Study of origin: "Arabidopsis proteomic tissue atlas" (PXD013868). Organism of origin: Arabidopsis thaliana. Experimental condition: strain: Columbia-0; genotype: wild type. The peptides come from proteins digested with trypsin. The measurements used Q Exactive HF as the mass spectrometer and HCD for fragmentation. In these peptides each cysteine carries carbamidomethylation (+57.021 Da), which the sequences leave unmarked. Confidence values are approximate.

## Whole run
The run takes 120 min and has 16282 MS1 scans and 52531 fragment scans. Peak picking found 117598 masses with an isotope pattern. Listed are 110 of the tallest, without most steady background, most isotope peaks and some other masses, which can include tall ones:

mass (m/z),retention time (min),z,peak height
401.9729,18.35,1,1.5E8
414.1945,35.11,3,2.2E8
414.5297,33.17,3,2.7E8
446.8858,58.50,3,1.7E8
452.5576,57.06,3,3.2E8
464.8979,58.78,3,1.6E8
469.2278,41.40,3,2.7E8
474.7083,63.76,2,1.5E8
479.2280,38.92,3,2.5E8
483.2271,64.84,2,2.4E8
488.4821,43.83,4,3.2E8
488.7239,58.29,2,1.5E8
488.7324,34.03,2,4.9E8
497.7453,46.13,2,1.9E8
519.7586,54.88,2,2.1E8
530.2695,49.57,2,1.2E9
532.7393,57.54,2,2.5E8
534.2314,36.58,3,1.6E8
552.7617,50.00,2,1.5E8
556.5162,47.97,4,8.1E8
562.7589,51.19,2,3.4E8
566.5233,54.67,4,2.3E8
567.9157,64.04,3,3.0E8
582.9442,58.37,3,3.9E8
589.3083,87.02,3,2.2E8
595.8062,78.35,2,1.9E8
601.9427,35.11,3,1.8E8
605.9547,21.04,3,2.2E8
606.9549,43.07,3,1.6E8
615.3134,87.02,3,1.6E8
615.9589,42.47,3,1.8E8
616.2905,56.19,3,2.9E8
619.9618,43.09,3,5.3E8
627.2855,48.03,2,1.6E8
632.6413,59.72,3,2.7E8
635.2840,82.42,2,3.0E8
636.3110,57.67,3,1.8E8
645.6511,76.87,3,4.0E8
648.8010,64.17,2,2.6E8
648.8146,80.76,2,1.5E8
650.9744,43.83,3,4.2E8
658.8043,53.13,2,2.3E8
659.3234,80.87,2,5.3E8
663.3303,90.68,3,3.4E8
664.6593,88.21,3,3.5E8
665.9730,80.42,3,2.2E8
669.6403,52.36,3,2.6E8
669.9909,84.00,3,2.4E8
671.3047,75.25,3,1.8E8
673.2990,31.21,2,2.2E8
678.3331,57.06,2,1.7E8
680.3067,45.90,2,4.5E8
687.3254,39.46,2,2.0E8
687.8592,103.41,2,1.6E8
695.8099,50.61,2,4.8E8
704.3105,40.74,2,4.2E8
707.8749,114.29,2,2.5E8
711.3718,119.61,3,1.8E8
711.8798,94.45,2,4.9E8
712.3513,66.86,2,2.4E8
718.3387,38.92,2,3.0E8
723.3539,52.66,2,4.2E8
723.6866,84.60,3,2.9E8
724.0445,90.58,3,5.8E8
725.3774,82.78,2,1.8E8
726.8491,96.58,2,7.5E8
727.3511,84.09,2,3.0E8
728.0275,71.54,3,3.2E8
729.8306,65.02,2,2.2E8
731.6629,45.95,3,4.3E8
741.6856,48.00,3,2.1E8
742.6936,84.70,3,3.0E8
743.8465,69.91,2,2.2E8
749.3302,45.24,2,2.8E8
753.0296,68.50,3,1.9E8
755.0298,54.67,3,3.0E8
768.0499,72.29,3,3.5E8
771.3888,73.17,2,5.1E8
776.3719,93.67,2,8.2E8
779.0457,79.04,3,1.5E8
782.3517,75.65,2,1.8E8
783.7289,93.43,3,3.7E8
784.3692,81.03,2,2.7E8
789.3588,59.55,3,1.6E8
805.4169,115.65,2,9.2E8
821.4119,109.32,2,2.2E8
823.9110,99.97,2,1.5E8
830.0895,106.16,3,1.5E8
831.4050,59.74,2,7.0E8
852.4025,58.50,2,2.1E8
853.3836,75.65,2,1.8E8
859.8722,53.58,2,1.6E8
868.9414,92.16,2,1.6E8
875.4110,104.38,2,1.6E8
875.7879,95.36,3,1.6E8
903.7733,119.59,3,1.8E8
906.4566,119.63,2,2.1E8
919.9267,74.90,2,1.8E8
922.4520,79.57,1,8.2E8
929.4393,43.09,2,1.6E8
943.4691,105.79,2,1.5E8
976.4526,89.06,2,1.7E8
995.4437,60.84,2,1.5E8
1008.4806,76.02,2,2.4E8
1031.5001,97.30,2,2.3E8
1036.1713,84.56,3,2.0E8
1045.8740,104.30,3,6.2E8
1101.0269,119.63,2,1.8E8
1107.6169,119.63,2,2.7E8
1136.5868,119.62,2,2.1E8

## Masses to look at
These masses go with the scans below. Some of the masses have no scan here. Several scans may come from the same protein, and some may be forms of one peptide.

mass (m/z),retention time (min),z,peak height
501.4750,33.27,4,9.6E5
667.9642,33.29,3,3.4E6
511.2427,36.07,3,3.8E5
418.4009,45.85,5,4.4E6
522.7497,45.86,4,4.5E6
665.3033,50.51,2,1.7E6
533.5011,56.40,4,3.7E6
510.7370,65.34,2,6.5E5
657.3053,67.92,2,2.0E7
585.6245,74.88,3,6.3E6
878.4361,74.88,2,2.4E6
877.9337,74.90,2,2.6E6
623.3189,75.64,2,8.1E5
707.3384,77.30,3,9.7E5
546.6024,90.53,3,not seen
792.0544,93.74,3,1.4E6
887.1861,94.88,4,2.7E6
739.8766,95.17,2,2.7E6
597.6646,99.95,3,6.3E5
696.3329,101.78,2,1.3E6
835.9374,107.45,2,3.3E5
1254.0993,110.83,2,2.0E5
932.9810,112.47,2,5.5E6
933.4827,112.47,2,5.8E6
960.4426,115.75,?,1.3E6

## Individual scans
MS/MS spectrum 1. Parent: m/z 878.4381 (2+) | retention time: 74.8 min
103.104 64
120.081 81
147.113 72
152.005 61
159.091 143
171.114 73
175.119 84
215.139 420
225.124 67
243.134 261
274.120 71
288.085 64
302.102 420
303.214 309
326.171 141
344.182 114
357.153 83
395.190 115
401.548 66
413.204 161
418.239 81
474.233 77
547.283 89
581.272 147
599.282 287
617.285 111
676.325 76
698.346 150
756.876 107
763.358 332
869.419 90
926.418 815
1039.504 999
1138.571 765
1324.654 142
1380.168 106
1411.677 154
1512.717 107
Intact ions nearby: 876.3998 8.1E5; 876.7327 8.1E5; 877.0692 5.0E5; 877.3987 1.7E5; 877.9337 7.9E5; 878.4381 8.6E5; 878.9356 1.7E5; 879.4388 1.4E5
Ion assignments: 147.113 y1, 303.214 y2, 418.239 y3, 547.283 y4, 676.325 y5, 763.358 y6, 926.418 y7, 1039.504 y8, 1138.571 y9, 1324.654 y10, 1411.677 y11, 1512.717 y12, 756.876 y12²⁺, 243.134 b2, 344.182 b3, 617.285 b5, 225.124 b2-H2O, 326.171 b3-H2O, 413.204 b4-H2O, 599.282 b5-H2O, 698.346 b6-H2O, 215.139 a2, 869.419 p-NH3²⁺, 274.120 int SW, 474.233 int TSWV, 159.091 imm(W)
Possible peptides:
1. ELTSWVIYSEEDRK at M+1 (confident, 99%)

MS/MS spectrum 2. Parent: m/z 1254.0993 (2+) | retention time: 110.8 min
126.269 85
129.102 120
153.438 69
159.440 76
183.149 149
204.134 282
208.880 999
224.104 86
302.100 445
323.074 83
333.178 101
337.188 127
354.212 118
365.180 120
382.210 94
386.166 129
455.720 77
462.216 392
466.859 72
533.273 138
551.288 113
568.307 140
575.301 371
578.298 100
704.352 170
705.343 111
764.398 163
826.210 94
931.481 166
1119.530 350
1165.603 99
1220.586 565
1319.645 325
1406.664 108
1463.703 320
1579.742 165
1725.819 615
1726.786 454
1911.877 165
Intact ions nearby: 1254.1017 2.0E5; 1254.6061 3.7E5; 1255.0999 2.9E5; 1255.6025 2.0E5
Ion assignments: 204.134 y2, 333.178 y3, 462.216 y4, 575.301 y5, 704.352 y6, 931.481 y8, 1119.530 y10, 1220.586 y11, 1319.645 y12, 1406.664 y13, 1463.703 y14, 1725.819 y16, 1911.877 y18, 386.166 b4, 129.102 y1-H2O, 578.298 b6-H2O, 764.398 b8-H2O, 382.210 int NGPI
Possible peptides:
1. DVNGPISVFDGSVTGMNLELEEGK (confident, 99%)

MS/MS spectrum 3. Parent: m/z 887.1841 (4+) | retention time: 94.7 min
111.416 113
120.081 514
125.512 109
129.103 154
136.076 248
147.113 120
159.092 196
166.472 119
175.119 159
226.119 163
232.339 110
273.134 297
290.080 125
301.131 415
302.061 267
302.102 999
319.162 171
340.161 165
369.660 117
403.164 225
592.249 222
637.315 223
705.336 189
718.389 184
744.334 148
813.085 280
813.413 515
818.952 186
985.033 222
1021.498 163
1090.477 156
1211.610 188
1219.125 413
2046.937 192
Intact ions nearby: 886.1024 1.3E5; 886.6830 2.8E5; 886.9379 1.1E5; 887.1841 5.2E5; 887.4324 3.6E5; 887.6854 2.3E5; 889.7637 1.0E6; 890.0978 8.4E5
Ion assignments: 147.113 y1, 818.952 y14²⁺, 985.033 y17²⁺, 1219.125 y22²⁺, 813.085 y22³⁺, 301.131 b2, 592.249 b4, 705.336 b5, 129.103 y1-H2O, 1090.477 b8-NH3, 273.134 a2, 226.119 int PGA, 340.161 int PGAN, 403.164 int ICE, 136.076 imm(Y), 159.092 imm(W), 813.413 y22³⁺ isotope
Possible peptides:
1. NWYQICELPGANETACSQYVLHLHQTGLLK at M+2 (possible, 60%)

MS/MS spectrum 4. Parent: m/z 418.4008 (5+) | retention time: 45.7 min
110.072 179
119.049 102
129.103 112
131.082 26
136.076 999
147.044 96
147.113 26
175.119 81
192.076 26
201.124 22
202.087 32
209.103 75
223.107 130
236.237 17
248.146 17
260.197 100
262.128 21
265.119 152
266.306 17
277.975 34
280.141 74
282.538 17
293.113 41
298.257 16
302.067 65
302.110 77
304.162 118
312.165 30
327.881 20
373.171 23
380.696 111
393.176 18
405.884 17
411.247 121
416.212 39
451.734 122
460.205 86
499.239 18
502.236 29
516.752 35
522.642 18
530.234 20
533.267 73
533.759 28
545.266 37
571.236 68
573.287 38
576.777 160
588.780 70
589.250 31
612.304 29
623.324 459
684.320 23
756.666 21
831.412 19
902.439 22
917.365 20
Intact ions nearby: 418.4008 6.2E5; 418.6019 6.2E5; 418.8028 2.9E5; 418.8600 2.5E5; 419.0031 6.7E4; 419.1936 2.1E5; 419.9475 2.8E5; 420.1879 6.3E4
Ion assignments: 175.119 y1, 411.247 y3, 623.324 y5, 312.165 y5²⁺, 380.696 y6²⁺, 831.412 y7, 416.212 y7²⁺, 451.734 y8²⁺, 533.267 y9²⁺, 576.777 y10²⁺, 612.304 y11²⁺, 293.113 b2, 460.205 b8-NH3²⁺, 265.119 a2, 209.103 int AH, 280.141 int AAH, 373.171 int KED, 393.176 int ASYA, 110.072 imm(H), 136.076 imm(Y)
Possible peptides:
1. YESKEDLASYAAHPDHVR (confident, 99%)

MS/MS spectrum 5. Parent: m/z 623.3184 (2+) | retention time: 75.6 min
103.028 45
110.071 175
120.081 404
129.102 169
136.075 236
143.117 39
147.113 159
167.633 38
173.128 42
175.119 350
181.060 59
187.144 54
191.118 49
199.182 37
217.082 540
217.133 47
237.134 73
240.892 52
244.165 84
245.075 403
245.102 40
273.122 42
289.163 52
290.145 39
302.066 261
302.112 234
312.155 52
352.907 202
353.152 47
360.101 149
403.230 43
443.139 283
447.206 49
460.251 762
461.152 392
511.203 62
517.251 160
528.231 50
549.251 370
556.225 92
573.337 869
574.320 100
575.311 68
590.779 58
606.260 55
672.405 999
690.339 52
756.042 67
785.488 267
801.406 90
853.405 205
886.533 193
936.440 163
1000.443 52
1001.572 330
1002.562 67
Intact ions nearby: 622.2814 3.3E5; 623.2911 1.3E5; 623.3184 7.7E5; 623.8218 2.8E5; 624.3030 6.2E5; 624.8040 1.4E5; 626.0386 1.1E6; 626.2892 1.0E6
Ion assignments: 175.119 y1, 290.145 y2, 403.230 y3, 460.251 y4, 573.337 y5, 672.405 y6, 785.488 y7, 886.533 y8, 1001.572 y9, 245.075 b2, 360.101 b3, 461.152 b4, 273.122 y2-NH3, 443.139 b4-H2O, 556.225 b5-H2O, 217.082 a2
Possible peptides:
1. DEDTLVIGIDR (confident, 99%)

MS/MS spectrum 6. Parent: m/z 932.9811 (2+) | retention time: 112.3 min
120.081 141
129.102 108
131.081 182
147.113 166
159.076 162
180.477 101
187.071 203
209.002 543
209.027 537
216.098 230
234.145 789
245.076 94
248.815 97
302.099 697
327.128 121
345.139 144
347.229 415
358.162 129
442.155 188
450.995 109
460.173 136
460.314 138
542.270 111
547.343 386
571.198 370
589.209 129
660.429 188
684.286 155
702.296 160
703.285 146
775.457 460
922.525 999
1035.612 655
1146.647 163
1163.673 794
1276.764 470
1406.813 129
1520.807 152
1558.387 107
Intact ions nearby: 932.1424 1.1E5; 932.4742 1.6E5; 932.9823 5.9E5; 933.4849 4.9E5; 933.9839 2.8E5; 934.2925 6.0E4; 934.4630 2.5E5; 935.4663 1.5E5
Ion assignments: 147.113 y1, 234.145 y2, 347.229 y3, 460.314 y4, 547.343 y5, 660.429 y6, 775.457 y7, 922.525 y8, 1035.612 y9, 1163.673 y10, 1276.764 y11, 1520.807 y13, 159.076 b2, 216.098 b3, 345.139 b4, 460.173 b5, 589.209 b6, 702.296 b7, 129.102 y1-H2O, 1146.647 y10-NH3, 327.128 b4-H2O, 442.155 b5-H2O, 571.198 b6-H2O, 684.286 b7-H2O, 131.081 a2, 187.071 int GE, 245.076 int ED, 302.099 int GED, 358.162 int DEL, 120.081 imm(F)
Possible peptides:
1. SAGEDELQLFDLSIISK (confident, 99%)

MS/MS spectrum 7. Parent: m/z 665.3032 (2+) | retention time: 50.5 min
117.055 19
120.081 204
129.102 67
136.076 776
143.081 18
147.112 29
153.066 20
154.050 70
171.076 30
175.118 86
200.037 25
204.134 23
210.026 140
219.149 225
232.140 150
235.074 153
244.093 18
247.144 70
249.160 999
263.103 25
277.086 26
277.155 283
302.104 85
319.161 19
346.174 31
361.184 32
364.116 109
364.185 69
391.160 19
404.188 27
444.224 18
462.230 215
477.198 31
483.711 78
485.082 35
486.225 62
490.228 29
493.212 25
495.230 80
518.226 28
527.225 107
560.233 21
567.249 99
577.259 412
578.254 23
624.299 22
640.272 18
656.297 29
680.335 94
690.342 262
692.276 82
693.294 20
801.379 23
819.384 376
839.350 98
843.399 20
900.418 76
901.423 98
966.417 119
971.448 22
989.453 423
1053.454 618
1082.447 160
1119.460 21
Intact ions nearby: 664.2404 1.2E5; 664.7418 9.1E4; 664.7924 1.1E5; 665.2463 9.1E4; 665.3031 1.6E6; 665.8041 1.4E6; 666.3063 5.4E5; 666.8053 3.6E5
Ion assignments: 175.118 y1, 232.140 y2, 361.184 y3, 462.230 y4, 577.259 y5, 690.342 y6, 819.384 y7, 966.417 y8, 483.711 y8²⁺, 1053.454 y9, 527.225 y9²⁺, 277.155 b2, 364.185 b3, 640.272 b5, 444.224 y4-H2O, 560.233 y5-NH3, 801.379 y7-H2O, 989.453 y9-CH4SO, 495.230 y9-CH4SO²⁺, 518.226 y9-H2O²⁺, 346.174 b3-H2O, 493.212 b4-H2O, 249.160 a2, 656.297 p-H2O²⁺, 235.074 int SM[+15.9949], 277.086 int M[+15.9949]E, 364.116 int SM[+15.9949]E, 477.198 int LSM[+15.9949]E, 136.076 imm(Y)
Possible peptides:
1. YLSM[+15.9949]ELDTEGR (confident, 99%)

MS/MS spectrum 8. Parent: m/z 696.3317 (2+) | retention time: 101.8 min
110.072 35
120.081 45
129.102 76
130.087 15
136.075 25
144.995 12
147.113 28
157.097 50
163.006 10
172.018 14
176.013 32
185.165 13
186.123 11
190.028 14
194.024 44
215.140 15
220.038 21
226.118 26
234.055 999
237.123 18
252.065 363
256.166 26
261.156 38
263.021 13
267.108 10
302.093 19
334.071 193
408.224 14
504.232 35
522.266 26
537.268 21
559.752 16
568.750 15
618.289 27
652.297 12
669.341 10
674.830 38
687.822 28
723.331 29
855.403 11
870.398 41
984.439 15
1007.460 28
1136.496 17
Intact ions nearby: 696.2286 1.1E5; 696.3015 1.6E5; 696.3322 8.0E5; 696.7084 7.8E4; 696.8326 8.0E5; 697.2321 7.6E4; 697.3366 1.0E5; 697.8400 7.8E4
Ion assignments: 147.113 y1, 261.156 y2, 408.224 y3, 537.268 y4, 652.297 y5, 723.331 y6, 870.398 y7, 1007.460 y8, 504.232 y8²⁺, 1136.496 y9, 568.750 y9²⁺, 618.289 y10²⁺, 157.097 b1, 256.166 b2, 522.266 b4, 669.341 b5, 855.403 b7, 984.439 b8, 130.087 y1-NH3, 559.752 y9-H2O²⁺, 129.102 a1, 687.822 p-NH3²⁺, 110.072 imm(H), 120.081 imm(F)
Possible peptides:
1. [+43.0058]-LVEHFADEFNK (probable, 85%)

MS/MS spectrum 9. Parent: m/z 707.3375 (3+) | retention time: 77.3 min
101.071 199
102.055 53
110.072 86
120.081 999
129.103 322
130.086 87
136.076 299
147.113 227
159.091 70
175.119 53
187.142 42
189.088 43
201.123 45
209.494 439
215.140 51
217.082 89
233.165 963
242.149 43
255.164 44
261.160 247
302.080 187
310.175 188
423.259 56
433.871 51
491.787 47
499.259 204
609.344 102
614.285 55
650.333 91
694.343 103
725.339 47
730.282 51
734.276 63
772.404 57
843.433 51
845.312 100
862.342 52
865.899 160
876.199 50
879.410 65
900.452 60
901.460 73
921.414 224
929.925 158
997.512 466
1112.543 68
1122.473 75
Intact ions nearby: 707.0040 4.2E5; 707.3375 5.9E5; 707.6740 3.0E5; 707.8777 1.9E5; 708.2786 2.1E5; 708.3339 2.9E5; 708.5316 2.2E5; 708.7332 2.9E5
Ion assignments: 147.113 y1, 310.175 y2, 423.259 y3, 609.344 y4, 772.404 y5, 843.433 y6, 900.452 y7, 997.512 y8, 499.259 y8²⁺, 1112.543 y9, 865.899 y14²⁺, 929.925 y15²⁺, 261.160 b2, 1122.473 b9, 129.103 y1-H2O, 130.086 y1-NH3, 921.414 y15-NH3²⁺, 233.165 a2, 242.149 int LQ, 101.071 imm(Q), 102.055 imm(E), 120.081 imm(F), 136.076 imm(Y), 159.091 imm(W), 901.460 y7 isotope
Possible peptides:
1. FLQSNCKEDPGAYWLYK at M+1 (confident, 99%)

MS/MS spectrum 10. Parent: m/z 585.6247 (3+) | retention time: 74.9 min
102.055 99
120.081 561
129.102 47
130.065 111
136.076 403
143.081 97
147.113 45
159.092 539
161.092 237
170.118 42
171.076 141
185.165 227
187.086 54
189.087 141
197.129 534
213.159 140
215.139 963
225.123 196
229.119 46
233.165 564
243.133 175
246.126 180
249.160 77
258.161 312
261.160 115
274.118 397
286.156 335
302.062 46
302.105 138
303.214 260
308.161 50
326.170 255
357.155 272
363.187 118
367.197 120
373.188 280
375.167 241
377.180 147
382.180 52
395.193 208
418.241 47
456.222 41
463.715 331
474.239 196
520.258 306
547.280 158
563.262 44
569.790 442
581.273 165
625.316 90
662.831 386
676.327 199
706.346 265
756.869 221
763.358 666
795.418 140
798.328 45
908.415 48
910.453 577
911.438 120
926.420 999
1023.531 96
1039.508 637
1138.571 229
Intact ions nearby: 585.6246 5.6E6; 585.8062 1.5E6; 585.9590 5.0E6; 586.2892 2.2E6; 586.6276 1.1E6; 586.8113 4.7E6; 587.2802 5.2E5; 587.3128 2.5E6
Ion assignments: 147.113 y1, 303.214 y2, 418.241 y3, 547.280 y4, 676.327 y5, 763.358 y6, 382.180 y6²⁺, 926.420 y7, 463.715 y7²⁺, 1039.508 y8, 520.258 y8²⁺, 1138.571 y9, 569.790 y9²⁺, 662.831 y10²⁺, 706.346 y11²⁺, 756.869 y12²⁺, 243.133 b2, 129.102 y1-H2O, 908.415 y7-H2O, 225.123 b2-H2O, 326.170 b3-H2O, 102.055 a1, 215.139 a2, 161.092 int TS-CO, 171.076 int TS-H2O, 185.165 int VI-CO, 189.087 int TS, 213.159 int VI, 246.126 int SW-CO, 258.161 int WV-CO, 274.118 int SW, 286.156 int WV, 357.155 int TSW-H2O, 373.188 int SWV, 375.167 int TSW, 136.076 imm(Y), 159.092 imm(W)
Possible peptides:
1. ELTSWVIYSEEDRK (confident, 99%)

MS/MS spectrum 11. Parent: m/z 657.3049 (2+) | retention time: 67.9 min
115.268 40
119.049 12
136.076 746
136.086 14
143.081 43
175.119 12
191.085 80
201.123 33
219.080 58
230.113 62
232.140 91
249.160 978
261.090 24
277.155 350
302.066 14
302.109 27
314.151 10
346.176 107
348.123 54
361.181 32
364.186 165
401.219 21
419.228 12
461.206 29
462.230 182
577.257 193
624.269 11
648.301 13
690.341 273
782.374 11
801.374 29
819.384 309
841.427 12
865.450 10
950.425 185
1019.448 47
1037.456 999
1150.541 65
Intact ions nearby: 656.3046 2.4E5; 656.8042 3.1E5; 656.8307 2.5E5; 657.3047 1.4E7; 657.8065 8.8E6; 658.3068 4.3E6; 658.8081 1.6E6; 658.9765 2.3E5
Compared with scan 7, this peptide measures about 16.00 Da lighter. Shared peaks include scan 7's b3, y1, y2, y3, y4, y5, y6 and y7. Moved by the same mass: scan 7's b5 to 624.269, y8 to 950.425, y9 to 1037.456.
Ion assignments: 175.119 y1, 232.140 y2, 361.181 y3, 462.230 y4, 577.257 y5, 690.341 y6, 819.384 y7, 950.425 y8, 1037.456 y9, 1150.541 y10, 277.155 b2, 364.186 b3, 624.269 b5, 801.374 y7-H2O, 1019.448 y9-H2O, 346.176 b3-H2O, 249.160 a2, 648.301 p-H2O²⁺, 191.085 int SM-CO, 201.123 int LS, 219.080 int SM, 261.090 int ME, 348.123 int SME, 461.206 int LSME, 136.076 imm(Y)
Possible peptides:
1. YLSMELDTEGR (confident, 99%)

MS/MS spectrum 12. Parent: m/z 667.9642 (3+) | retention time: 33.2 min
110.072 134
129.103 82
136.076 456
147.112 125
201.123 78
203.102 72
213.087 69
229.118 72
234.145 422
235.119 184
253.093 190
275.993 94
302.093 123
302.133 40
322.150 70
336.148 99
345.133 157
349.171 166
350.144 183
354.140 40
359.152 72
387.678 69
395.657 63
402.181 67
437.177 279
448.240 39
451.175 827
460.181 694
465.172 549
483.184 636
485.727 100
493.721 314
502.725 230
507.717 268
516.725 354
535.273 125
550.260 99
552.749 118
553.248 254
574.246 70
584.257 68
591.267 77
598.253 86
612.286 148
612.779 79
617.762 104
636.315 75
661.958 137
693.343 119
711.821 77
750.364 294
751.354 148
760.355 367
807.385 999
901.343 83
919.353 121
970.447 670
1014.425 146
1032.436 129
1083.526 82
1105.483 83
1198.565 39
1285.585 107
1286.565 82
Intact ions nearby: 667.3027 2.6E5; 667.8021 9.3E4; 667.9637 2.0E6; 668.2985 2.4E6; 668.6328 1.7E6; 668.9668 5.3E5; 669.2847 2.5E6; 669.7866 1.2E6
Ion assignments: 147.112 y1, 234.145 y2, 349.171 y3, 448.240 y4, 535.273 y5, 636.315 y6, 693.343 y7, 750.364 y8, 807.385 y9, 970.447 y10, 485.727 y10²⁺, 1083.526 y11, 1198.565 y12, 1285.585 y13, 711.821 y14²⁺, 760.355 y15²⁺, 483.184 b4, 359.152 b6²⁺, 919.353 b8, 460.181 b8²⁺, 1032.436 b9, 516.725 b9²⁺, 598.253 b10²⁺, 129.103 y1-H2O, 591.267 y12-NH3²⁺, 751.354 y15-H2O²⁺, 213.087 b2-H2O, 350.144 b3-H2O, 465.172 b4-H2O, 901.343 b8-H2O, 451.175 b8-H2O²⁺, 1014.425 b9-H2O, 507.717 b9-H2O²⁺, 617.762 b11-H2O²⁺, 203.102 a2, 661.958 p-H2O³⁺, 201.123 int DI-CO, 229.118 int DI, 235.119 int PH, 253.093 int HD, 302.133 int SVD, 322.150 int PHS, 354.140 int THD, 437.177 int DPHS, 550.260 int PHSDI, 110.072 imm(H), 136.076 imm(Y)
Possible peptides:
1. ETHDPHSDIYGGGTSVDSK (confident, 99%)

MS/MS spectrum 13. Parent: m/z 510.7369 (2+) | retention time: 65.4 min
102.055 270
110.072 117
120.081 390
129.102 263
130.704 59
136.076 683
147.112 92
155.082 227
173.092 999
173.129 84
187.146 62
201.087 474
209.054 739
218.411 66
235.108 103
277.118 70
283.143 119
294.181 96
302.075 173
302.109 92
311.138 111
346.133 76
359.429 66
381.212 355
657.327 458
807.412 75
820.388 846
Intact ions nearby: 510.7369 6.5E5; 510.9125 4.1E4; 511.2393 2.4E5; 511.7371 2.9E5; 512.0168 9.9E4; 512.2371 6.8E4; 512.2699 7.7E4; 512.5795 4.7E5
Ion assignments: 147.112 y1, 294.181 y2, 381.212 y3, 657.327 y5, 820.388 y6, 201.087 b2, 129.102 y1-H2O, 173.092 a2, 235.108 int SF, 277.118 int FE, 283.143 int YF-CO, 311.138 int YF, 102.055 imm(E), 120.081 imm(F), 136.076 imm(Y)
Possible peptides:
1. AEYFESFK (confident, 99%)

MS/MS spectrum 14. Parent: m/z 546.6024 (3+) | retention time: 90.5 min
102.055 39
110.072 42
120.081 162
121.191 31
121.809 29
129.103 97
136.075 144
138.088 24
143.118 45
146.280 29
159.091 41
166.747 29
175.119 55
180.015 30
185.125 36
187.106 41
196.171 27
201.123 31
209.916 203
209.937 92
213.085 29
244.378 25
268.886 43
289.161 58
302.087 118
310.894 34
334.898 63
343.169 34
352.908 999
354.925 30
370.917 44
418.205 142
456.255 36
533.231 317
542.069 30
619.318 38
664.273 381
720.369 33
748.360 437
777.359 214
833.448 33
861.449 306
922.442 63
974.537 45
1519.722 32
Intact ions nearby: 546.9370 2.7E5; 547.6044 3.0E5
Ion assignments: 175.119 y1, 289.161 y2, 418.205 y3, 533.231 y4, 664.273 y5, 777.359 y6, 343.169 b3, 456.255 b4, 619.318 b5, 748.360 b6, 861.449 b7, 974.537 b8, 720.369 a6, 833.448 a7, 102.055 imm(E), 136.075 imm(Y)
Possible peptides:
1. ARDLYEILMDENR (confident, 99%)

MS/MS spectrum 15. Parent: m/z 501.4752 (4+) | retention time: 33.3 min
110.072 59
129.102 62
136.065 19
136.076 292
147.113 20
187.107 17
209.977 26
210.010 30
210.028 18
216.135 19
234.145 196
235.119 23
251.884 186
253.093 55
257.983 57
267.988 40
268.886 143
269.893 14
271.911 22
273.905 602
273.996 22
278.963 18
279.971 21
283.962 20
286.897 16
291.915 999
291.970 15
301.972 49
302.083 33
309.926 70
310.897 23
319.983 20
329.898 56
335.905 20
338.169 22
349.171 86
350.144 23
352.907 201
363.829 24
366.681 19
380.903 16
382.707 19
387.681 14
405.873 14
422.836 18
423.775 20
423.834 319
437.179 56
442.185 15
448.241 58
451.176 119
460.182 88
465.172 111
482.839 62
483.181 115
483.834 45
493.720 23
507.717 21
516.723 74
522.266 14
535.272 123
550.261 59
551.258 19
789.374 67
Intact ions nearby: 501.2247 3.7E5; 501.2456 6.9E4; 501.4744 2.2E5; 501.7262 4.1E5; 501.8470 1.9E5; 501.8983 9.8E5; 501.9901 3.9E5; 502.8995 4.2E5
Ion assignments: 147.113 y1, 234.145 y2, 349.171 y3, 448.241 y4, 535.272 y5, 483.181 b4, 460.182 b8²⁺, 516.723 b9²⁺, 129.102 y1-H2O, 216.135 y2-H2O, 338.169 y7-H2O²⁺, 366.681 y8-H2O²⁺, 789.374 y9-H2O, 350.144 b3-H2O, 465.172 b4-H2O, 451.176 b8-H2O²⁺, 507.717 b9-H2O²⁺, 437.179 int DPHS, 550.261 int PHSDI, 110.072 imm(H), 136.076 imm(Y)
Possible peptides:
1. ETHDPHSDIYGGGTSVDSK at M+1 (confident, 99%)

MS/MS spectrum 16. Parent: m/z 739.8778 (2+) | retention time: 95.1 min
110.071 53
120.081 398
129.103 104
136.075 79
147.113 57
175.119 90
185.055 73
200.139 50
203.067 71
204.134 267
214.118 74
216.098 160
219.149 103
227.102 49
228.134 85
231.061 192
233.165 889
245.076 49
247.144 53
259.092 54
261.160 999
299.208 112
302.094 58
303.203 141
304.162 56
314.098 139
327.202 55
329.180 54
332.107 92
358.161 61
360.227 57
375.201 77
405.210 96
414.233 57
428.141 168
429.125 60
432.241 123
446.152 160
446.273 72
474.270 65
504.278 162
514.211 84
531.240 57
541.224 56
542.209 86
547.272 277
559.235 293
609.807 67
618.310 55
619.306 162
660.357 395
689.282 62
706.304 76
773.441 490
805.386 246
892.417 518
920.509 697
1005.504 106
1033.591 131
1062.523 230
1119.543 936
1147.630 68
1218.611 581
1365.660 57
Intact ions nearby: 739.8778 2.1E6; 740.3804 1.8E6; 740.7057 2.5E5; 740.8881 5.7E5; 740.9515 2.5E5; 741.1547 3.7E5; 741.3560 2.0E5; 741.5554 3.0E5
Ion assignments: 147.113 y1, 204.134 y2, 303.203 y3, 432.241 y4, 547.272 y5, 660.357 y6, 773.441 y7, 920.509 y8, 1033.591 y9, 1147.630 y10, 231.061 b2, 332.107 b3, 446.152 b4, 559.235 b5, 706.304 b6, 129.103 y1-H2O, 414.233 y4-H2O, 314.098 b3-H2O, 428.141 b4-H2O, 429.125 b4-NH3, 541.224 b5-H2O, 542.209 b5-NH3, 689.282 b6-NH3, 203.067 a2, 531.240 a5, 329.180 int TNL, 358.161 int IDE, 375.201 int NLF, 120.081 imm(F)
Possible peptides:
1. DDTNLFIIDEVGK (probable, 90%)

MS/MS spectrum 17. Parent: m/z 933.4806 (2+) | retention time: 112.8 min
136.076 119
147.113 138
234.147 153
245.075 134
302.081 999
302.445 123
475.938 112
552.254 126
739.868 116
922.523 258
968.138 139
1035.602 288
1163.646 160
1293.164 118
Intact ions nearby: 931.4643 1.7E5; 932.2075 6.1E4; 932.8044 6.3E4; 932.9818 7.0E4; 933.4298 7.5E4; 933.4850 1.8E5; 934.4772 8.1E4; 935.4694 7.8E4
Ion assignments: 147.113 y1, 234.147 y2, 922.523 y8, 1035.602 y9, 1163.646 y10
Possible peptides:
1. SAGEDELQLFDLSIISK at M+1 (probable, 90%)

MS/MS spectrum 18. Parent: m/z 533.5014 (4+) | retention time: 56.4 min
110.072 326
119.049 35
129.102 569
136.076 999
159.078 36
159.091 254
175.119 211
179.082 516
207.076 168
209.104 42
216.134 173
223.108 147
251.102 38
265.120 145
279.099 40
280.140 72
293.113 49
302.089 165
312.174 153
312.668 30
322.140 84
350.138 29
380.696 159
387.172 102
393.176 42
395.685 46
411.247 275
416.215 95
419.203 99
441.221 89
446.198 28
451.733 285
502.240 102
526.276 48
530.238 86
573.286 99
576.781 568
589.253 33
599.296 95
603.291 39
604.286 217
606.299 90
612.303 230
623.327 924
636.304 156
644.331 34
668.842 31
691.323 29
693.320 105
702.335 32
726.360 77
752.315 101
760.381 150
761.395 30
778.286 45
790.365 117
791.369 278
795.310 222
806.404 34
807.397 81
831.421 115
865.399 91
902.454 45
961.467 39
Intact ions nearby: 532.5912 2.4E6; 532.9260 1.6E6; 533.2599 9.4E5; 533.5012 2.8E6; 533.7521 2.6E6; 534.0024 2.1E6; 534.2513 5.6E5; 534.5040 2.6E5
Compared with scan 4, the neutral mass is about 43.01 Da heavier. The peaks in common include scan 4's y3, y5, y6²⁺, y7, y7²⁺, y8²⁺, y10²⁺ and y11²⁺.
Ion assignments: 175.119 y1, 411.247 y3, 526.276 y4, 623.327 y5, 760.381 y6, 380.696 y6²⁺, 831.421 y7, 416.215 y7²⁺, 902.454 y8, 451.733 y8²⁺, 576.781 y10²⁺, 612.303 y11²⁺, 668.842 y12²⁺, 726.360 y13²⁺, 599.296 y16³⁺, 207.076 b1, 795.310 b6, 606.299 y5-NH3, 603.291 y11-H2O²⁺, 778.286 b6-NH3, 179.082 a1, 159.078 int AS, 209.104 int AH, 216.134 int SK, 223.108 int SY-CO, 251.102 int SY, 280.140 int AAH, 322.140 int ASY, 393.176 int ASYA, 110.072 imm(H), 136.076 imm(Y)
Possible peptides:
1. [+43.0058]-YESKEDLASYAAHPDHVR (likely, 75%)

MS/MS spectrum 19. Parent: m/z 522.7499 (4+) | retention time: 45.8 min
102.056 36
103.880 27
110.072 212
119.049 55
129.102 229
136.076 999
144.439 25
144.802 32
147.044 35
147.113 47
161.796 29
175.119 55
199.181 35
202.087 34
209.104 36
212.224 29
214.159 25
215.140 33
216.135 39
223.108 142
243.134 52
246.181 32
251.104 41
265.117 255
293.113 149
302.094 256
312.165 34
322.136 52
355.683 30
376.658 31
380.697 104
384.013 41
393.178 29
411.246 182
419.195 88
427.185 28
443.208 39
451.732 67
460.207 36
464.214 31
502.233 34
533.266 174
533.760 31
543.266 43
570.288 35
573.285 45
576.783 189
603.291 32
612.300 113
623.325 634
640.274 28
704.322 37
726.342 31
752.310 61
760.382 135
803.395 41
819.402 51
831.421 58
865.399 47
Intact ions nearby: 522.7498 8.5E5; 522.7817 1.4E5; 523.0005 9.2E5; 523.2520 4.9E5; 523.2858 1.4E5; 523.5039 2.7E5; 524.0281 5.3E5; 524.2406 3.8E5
Same neutral mass as scan 4, in a different charge state and at about the same time. Shared peaks include scan 4's y5, y5²⁺, y6²⁺, y7, y8²⁺, y9²⁺, y10²⁺ and y11²⁺.
Ion assignments: 175.119 y1, 411.246 y3, 623.325 y5, 312.165 y5²⁺, 760.382 y6, 380.697 y6²⁺, 831.421 y7, 451.732 y8²⁺, 533.266 y9²⁺, 576.783 y10²⁺, 612.300 y11²⁺, 570.288 y15³⁺, 293.113 b2, 752.310 b6, 376.658 b6²⁺, 865.399 b7, 603.291 y11-H2O²⁺, 460.207 b8-NH3²⁺, 265.117 a2, 209.104 int AH, 216.135 int SK, 223.108 int SY-CO, 251.104 int SY, 393.178 int ASYA, 102.056 imm(E), 110.072 imm(H), 136.076 imm(Y)
Possible peptides:
1. YESKEDLASYAAHPDHVR (confident, 99%)

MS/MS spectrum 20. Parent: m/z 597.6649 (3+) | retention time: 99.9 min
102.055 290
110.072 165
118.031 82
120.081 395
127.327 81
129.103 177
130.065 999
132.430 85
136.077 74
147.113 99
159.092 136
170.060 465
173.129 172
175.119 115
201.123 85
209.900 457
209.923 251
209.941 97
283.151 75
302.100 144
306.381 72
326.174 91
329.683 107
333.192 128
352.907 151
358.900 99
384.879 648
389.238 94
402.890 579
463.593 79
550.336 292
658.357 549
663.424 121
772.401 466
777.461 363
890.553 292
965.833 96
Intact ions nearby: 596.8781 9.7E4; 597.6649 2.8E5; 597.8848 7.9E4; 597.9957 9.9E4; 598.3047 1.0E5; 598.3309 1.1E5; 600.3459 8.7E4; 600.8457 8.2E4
Ion assignments: 147.113 y1, 333.192 y2, 658.357 y5, 329.683 y5²⁺, 772.401 y6, 201.123 b2, 550.336 b5, 663.424 b6, 777.461 b7, 389.238 b7²⁺, 890.553 b8, 129.103 y1-H2O, 173.129 a2, 326.174 int PDL, 102.055 imm(E), 110.072 imm(H), 159.092 imm(W)
Possible peptides:
1. SLIHVLNLENPDLWK (confident, 99%)

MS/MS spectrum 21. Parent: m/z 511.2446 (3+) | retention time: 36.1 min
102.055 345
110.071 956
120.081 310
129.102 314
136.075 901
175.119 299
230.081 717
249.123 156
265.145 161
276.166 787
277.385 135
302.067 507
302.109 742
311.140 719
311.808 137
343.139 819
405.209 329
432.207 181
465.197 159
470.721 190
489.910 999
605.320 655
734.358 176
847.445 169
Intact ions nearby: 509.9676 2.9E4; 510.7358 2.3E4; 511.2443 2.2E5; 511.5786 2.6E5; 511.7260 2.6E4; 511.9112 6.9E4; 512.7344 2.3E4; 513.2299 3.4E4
Ion assignments: 175.119 y1, 276.166 y2, 405.209 y3, 605.320 y5, 734.358 y6, 847.445 y7, 343.139 b5²⁺, 489.910 p-CH4SO³⁺, 102.055 imm(E), 110.071 imm(H)
Possible peptides:
1. HM[+15.9949]REDIESIETR (confident, 99%)

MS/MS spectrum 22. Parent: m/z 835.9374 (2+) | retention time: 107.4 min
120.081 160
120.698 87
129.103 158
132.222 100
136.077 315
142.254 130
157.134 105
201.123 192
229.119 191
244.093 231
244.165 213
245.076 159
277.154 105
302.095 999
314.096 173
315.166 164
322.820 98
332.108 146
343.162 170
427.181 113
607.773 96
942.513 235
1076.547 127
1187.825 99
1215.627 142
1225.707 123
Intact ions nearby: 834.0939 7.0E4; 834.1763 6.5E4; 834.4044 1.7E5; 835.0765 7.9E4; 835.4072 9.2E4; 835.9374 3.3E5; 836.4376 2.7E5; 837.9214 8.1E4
Ion assignments: 244.165 y2, 1215.627 y10, 244.093 b3, 343.162 b4, 129.103 y1-H2O, 315.166 a4
Possible peptides:
1. GDAVIEITEWVDVPK (probable, 90%)

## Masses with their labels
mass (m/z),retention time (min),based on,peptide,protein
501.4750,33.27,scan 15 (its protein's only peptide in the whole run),ETHDPHSDIYGGGTSVDSK at M+1,ATG18F (rests on one peptide)
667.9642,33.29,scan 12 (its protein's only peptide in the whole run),ETHDPHSDIYGGGTSVDSK,ATG18F (rests on one peptide)
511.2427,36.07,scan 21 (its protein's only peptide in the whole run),HM[+15.9949]REDIESIETR,SEC3A (rests on one peptide)
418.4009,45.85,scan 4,YESKEDLASYAAHPDHVR,UP3
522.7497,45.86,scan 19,YESKEDLASYAAHPDHVR,UP3
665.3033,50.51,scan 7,YLSM[+15.9949]ELDTEGR,NOT1
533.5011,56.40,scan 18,[+43.0058]-YESKEDLASYAAHPDHVR (uncertain),"UP3, if the peptide is right"
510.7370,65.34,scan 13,AEYFESFK,CEL1
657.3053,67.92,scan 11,YLSMELDTEGR,NOT1
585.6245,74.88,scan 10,ELTSWVIYSEEDRK,NOT1
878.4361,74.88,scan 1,ELTSWVIYSEEDRK at M+1,NOT1
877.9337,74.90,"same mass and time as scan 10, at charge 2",ELTSWVIYSEEDRK,NOT1
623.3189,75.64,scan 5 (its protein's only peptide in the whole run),DEDTLVIGIDR,SCAR4 (rests on one peptide)
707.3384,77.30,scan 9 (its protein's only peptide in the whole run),FLQSNCKEDPGAYWLYK at M+1,F15O4.11 (Q9LQH4) (rests on one peptide)
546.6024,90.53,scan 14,ARDLYEILMDENR,MEC18.18
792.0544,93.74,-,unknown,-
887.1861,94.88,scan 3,NWYQICELPGANETACSQYVLHLHQTGLLK at M+2 (uncertain),"NOT1, if the peptide is right"
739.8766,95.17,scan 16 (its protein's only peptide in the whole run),DDTNLFIIDEVGK,AAA+ ATPase domain-containing protein (A0A654GFL1) (rests on one peptide)
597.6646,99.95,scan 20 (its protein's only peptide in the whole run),SLIHVLNLENPDLWK,SDHAF2 (rests on one peptide)
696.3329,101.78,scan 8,[+43.0058]-LVEHFADEFNK,HSP70-17
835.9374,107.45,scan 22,GDAVIEITEWVDVPK,HSP70-17
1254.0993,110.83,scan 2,DVNGPISVFDGSVTGMNLELEEGK,MEC18.18
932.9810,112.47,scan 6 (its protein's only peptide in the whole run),SAGEDELQLFDLSIISK,F15O4.11 (Q9LQH4) (rests on one peptide)
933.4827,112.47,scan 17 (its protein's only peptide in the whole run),SAGEDELQLFDLSIISK at M+1,F15O4.11 (Q9LQH4) (rests on one peptide)
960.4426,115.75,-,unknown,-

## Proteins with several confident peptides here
- Scans 1, 7, 10 and 11: 2 peptides of Transcription regulator (NOT1, F4HVV6). These scans cover residues 1754-1767 and 2303-2313 of its 2431 residues. Scan 3 may belong here too.
- Scans 2 and 14: 2 peptides of Aha1 domain-containing protein (MEC18.18, Q9LHL7). These scans cover residues 236-248 and 262-285 of its 360 residues.
- Scans 6, 9 and 17: 2 peptides of F15O4.11 (Q9LQH4). These scans cover residues 460-493 of its 1465 residues.
- Scans 8 and 22: 2 peptides of Heat shock 70 kDa protein 17 (HSP70-17, F4JMJ1). These scans cover residues 273-283 and 542-556 of its 867 residues.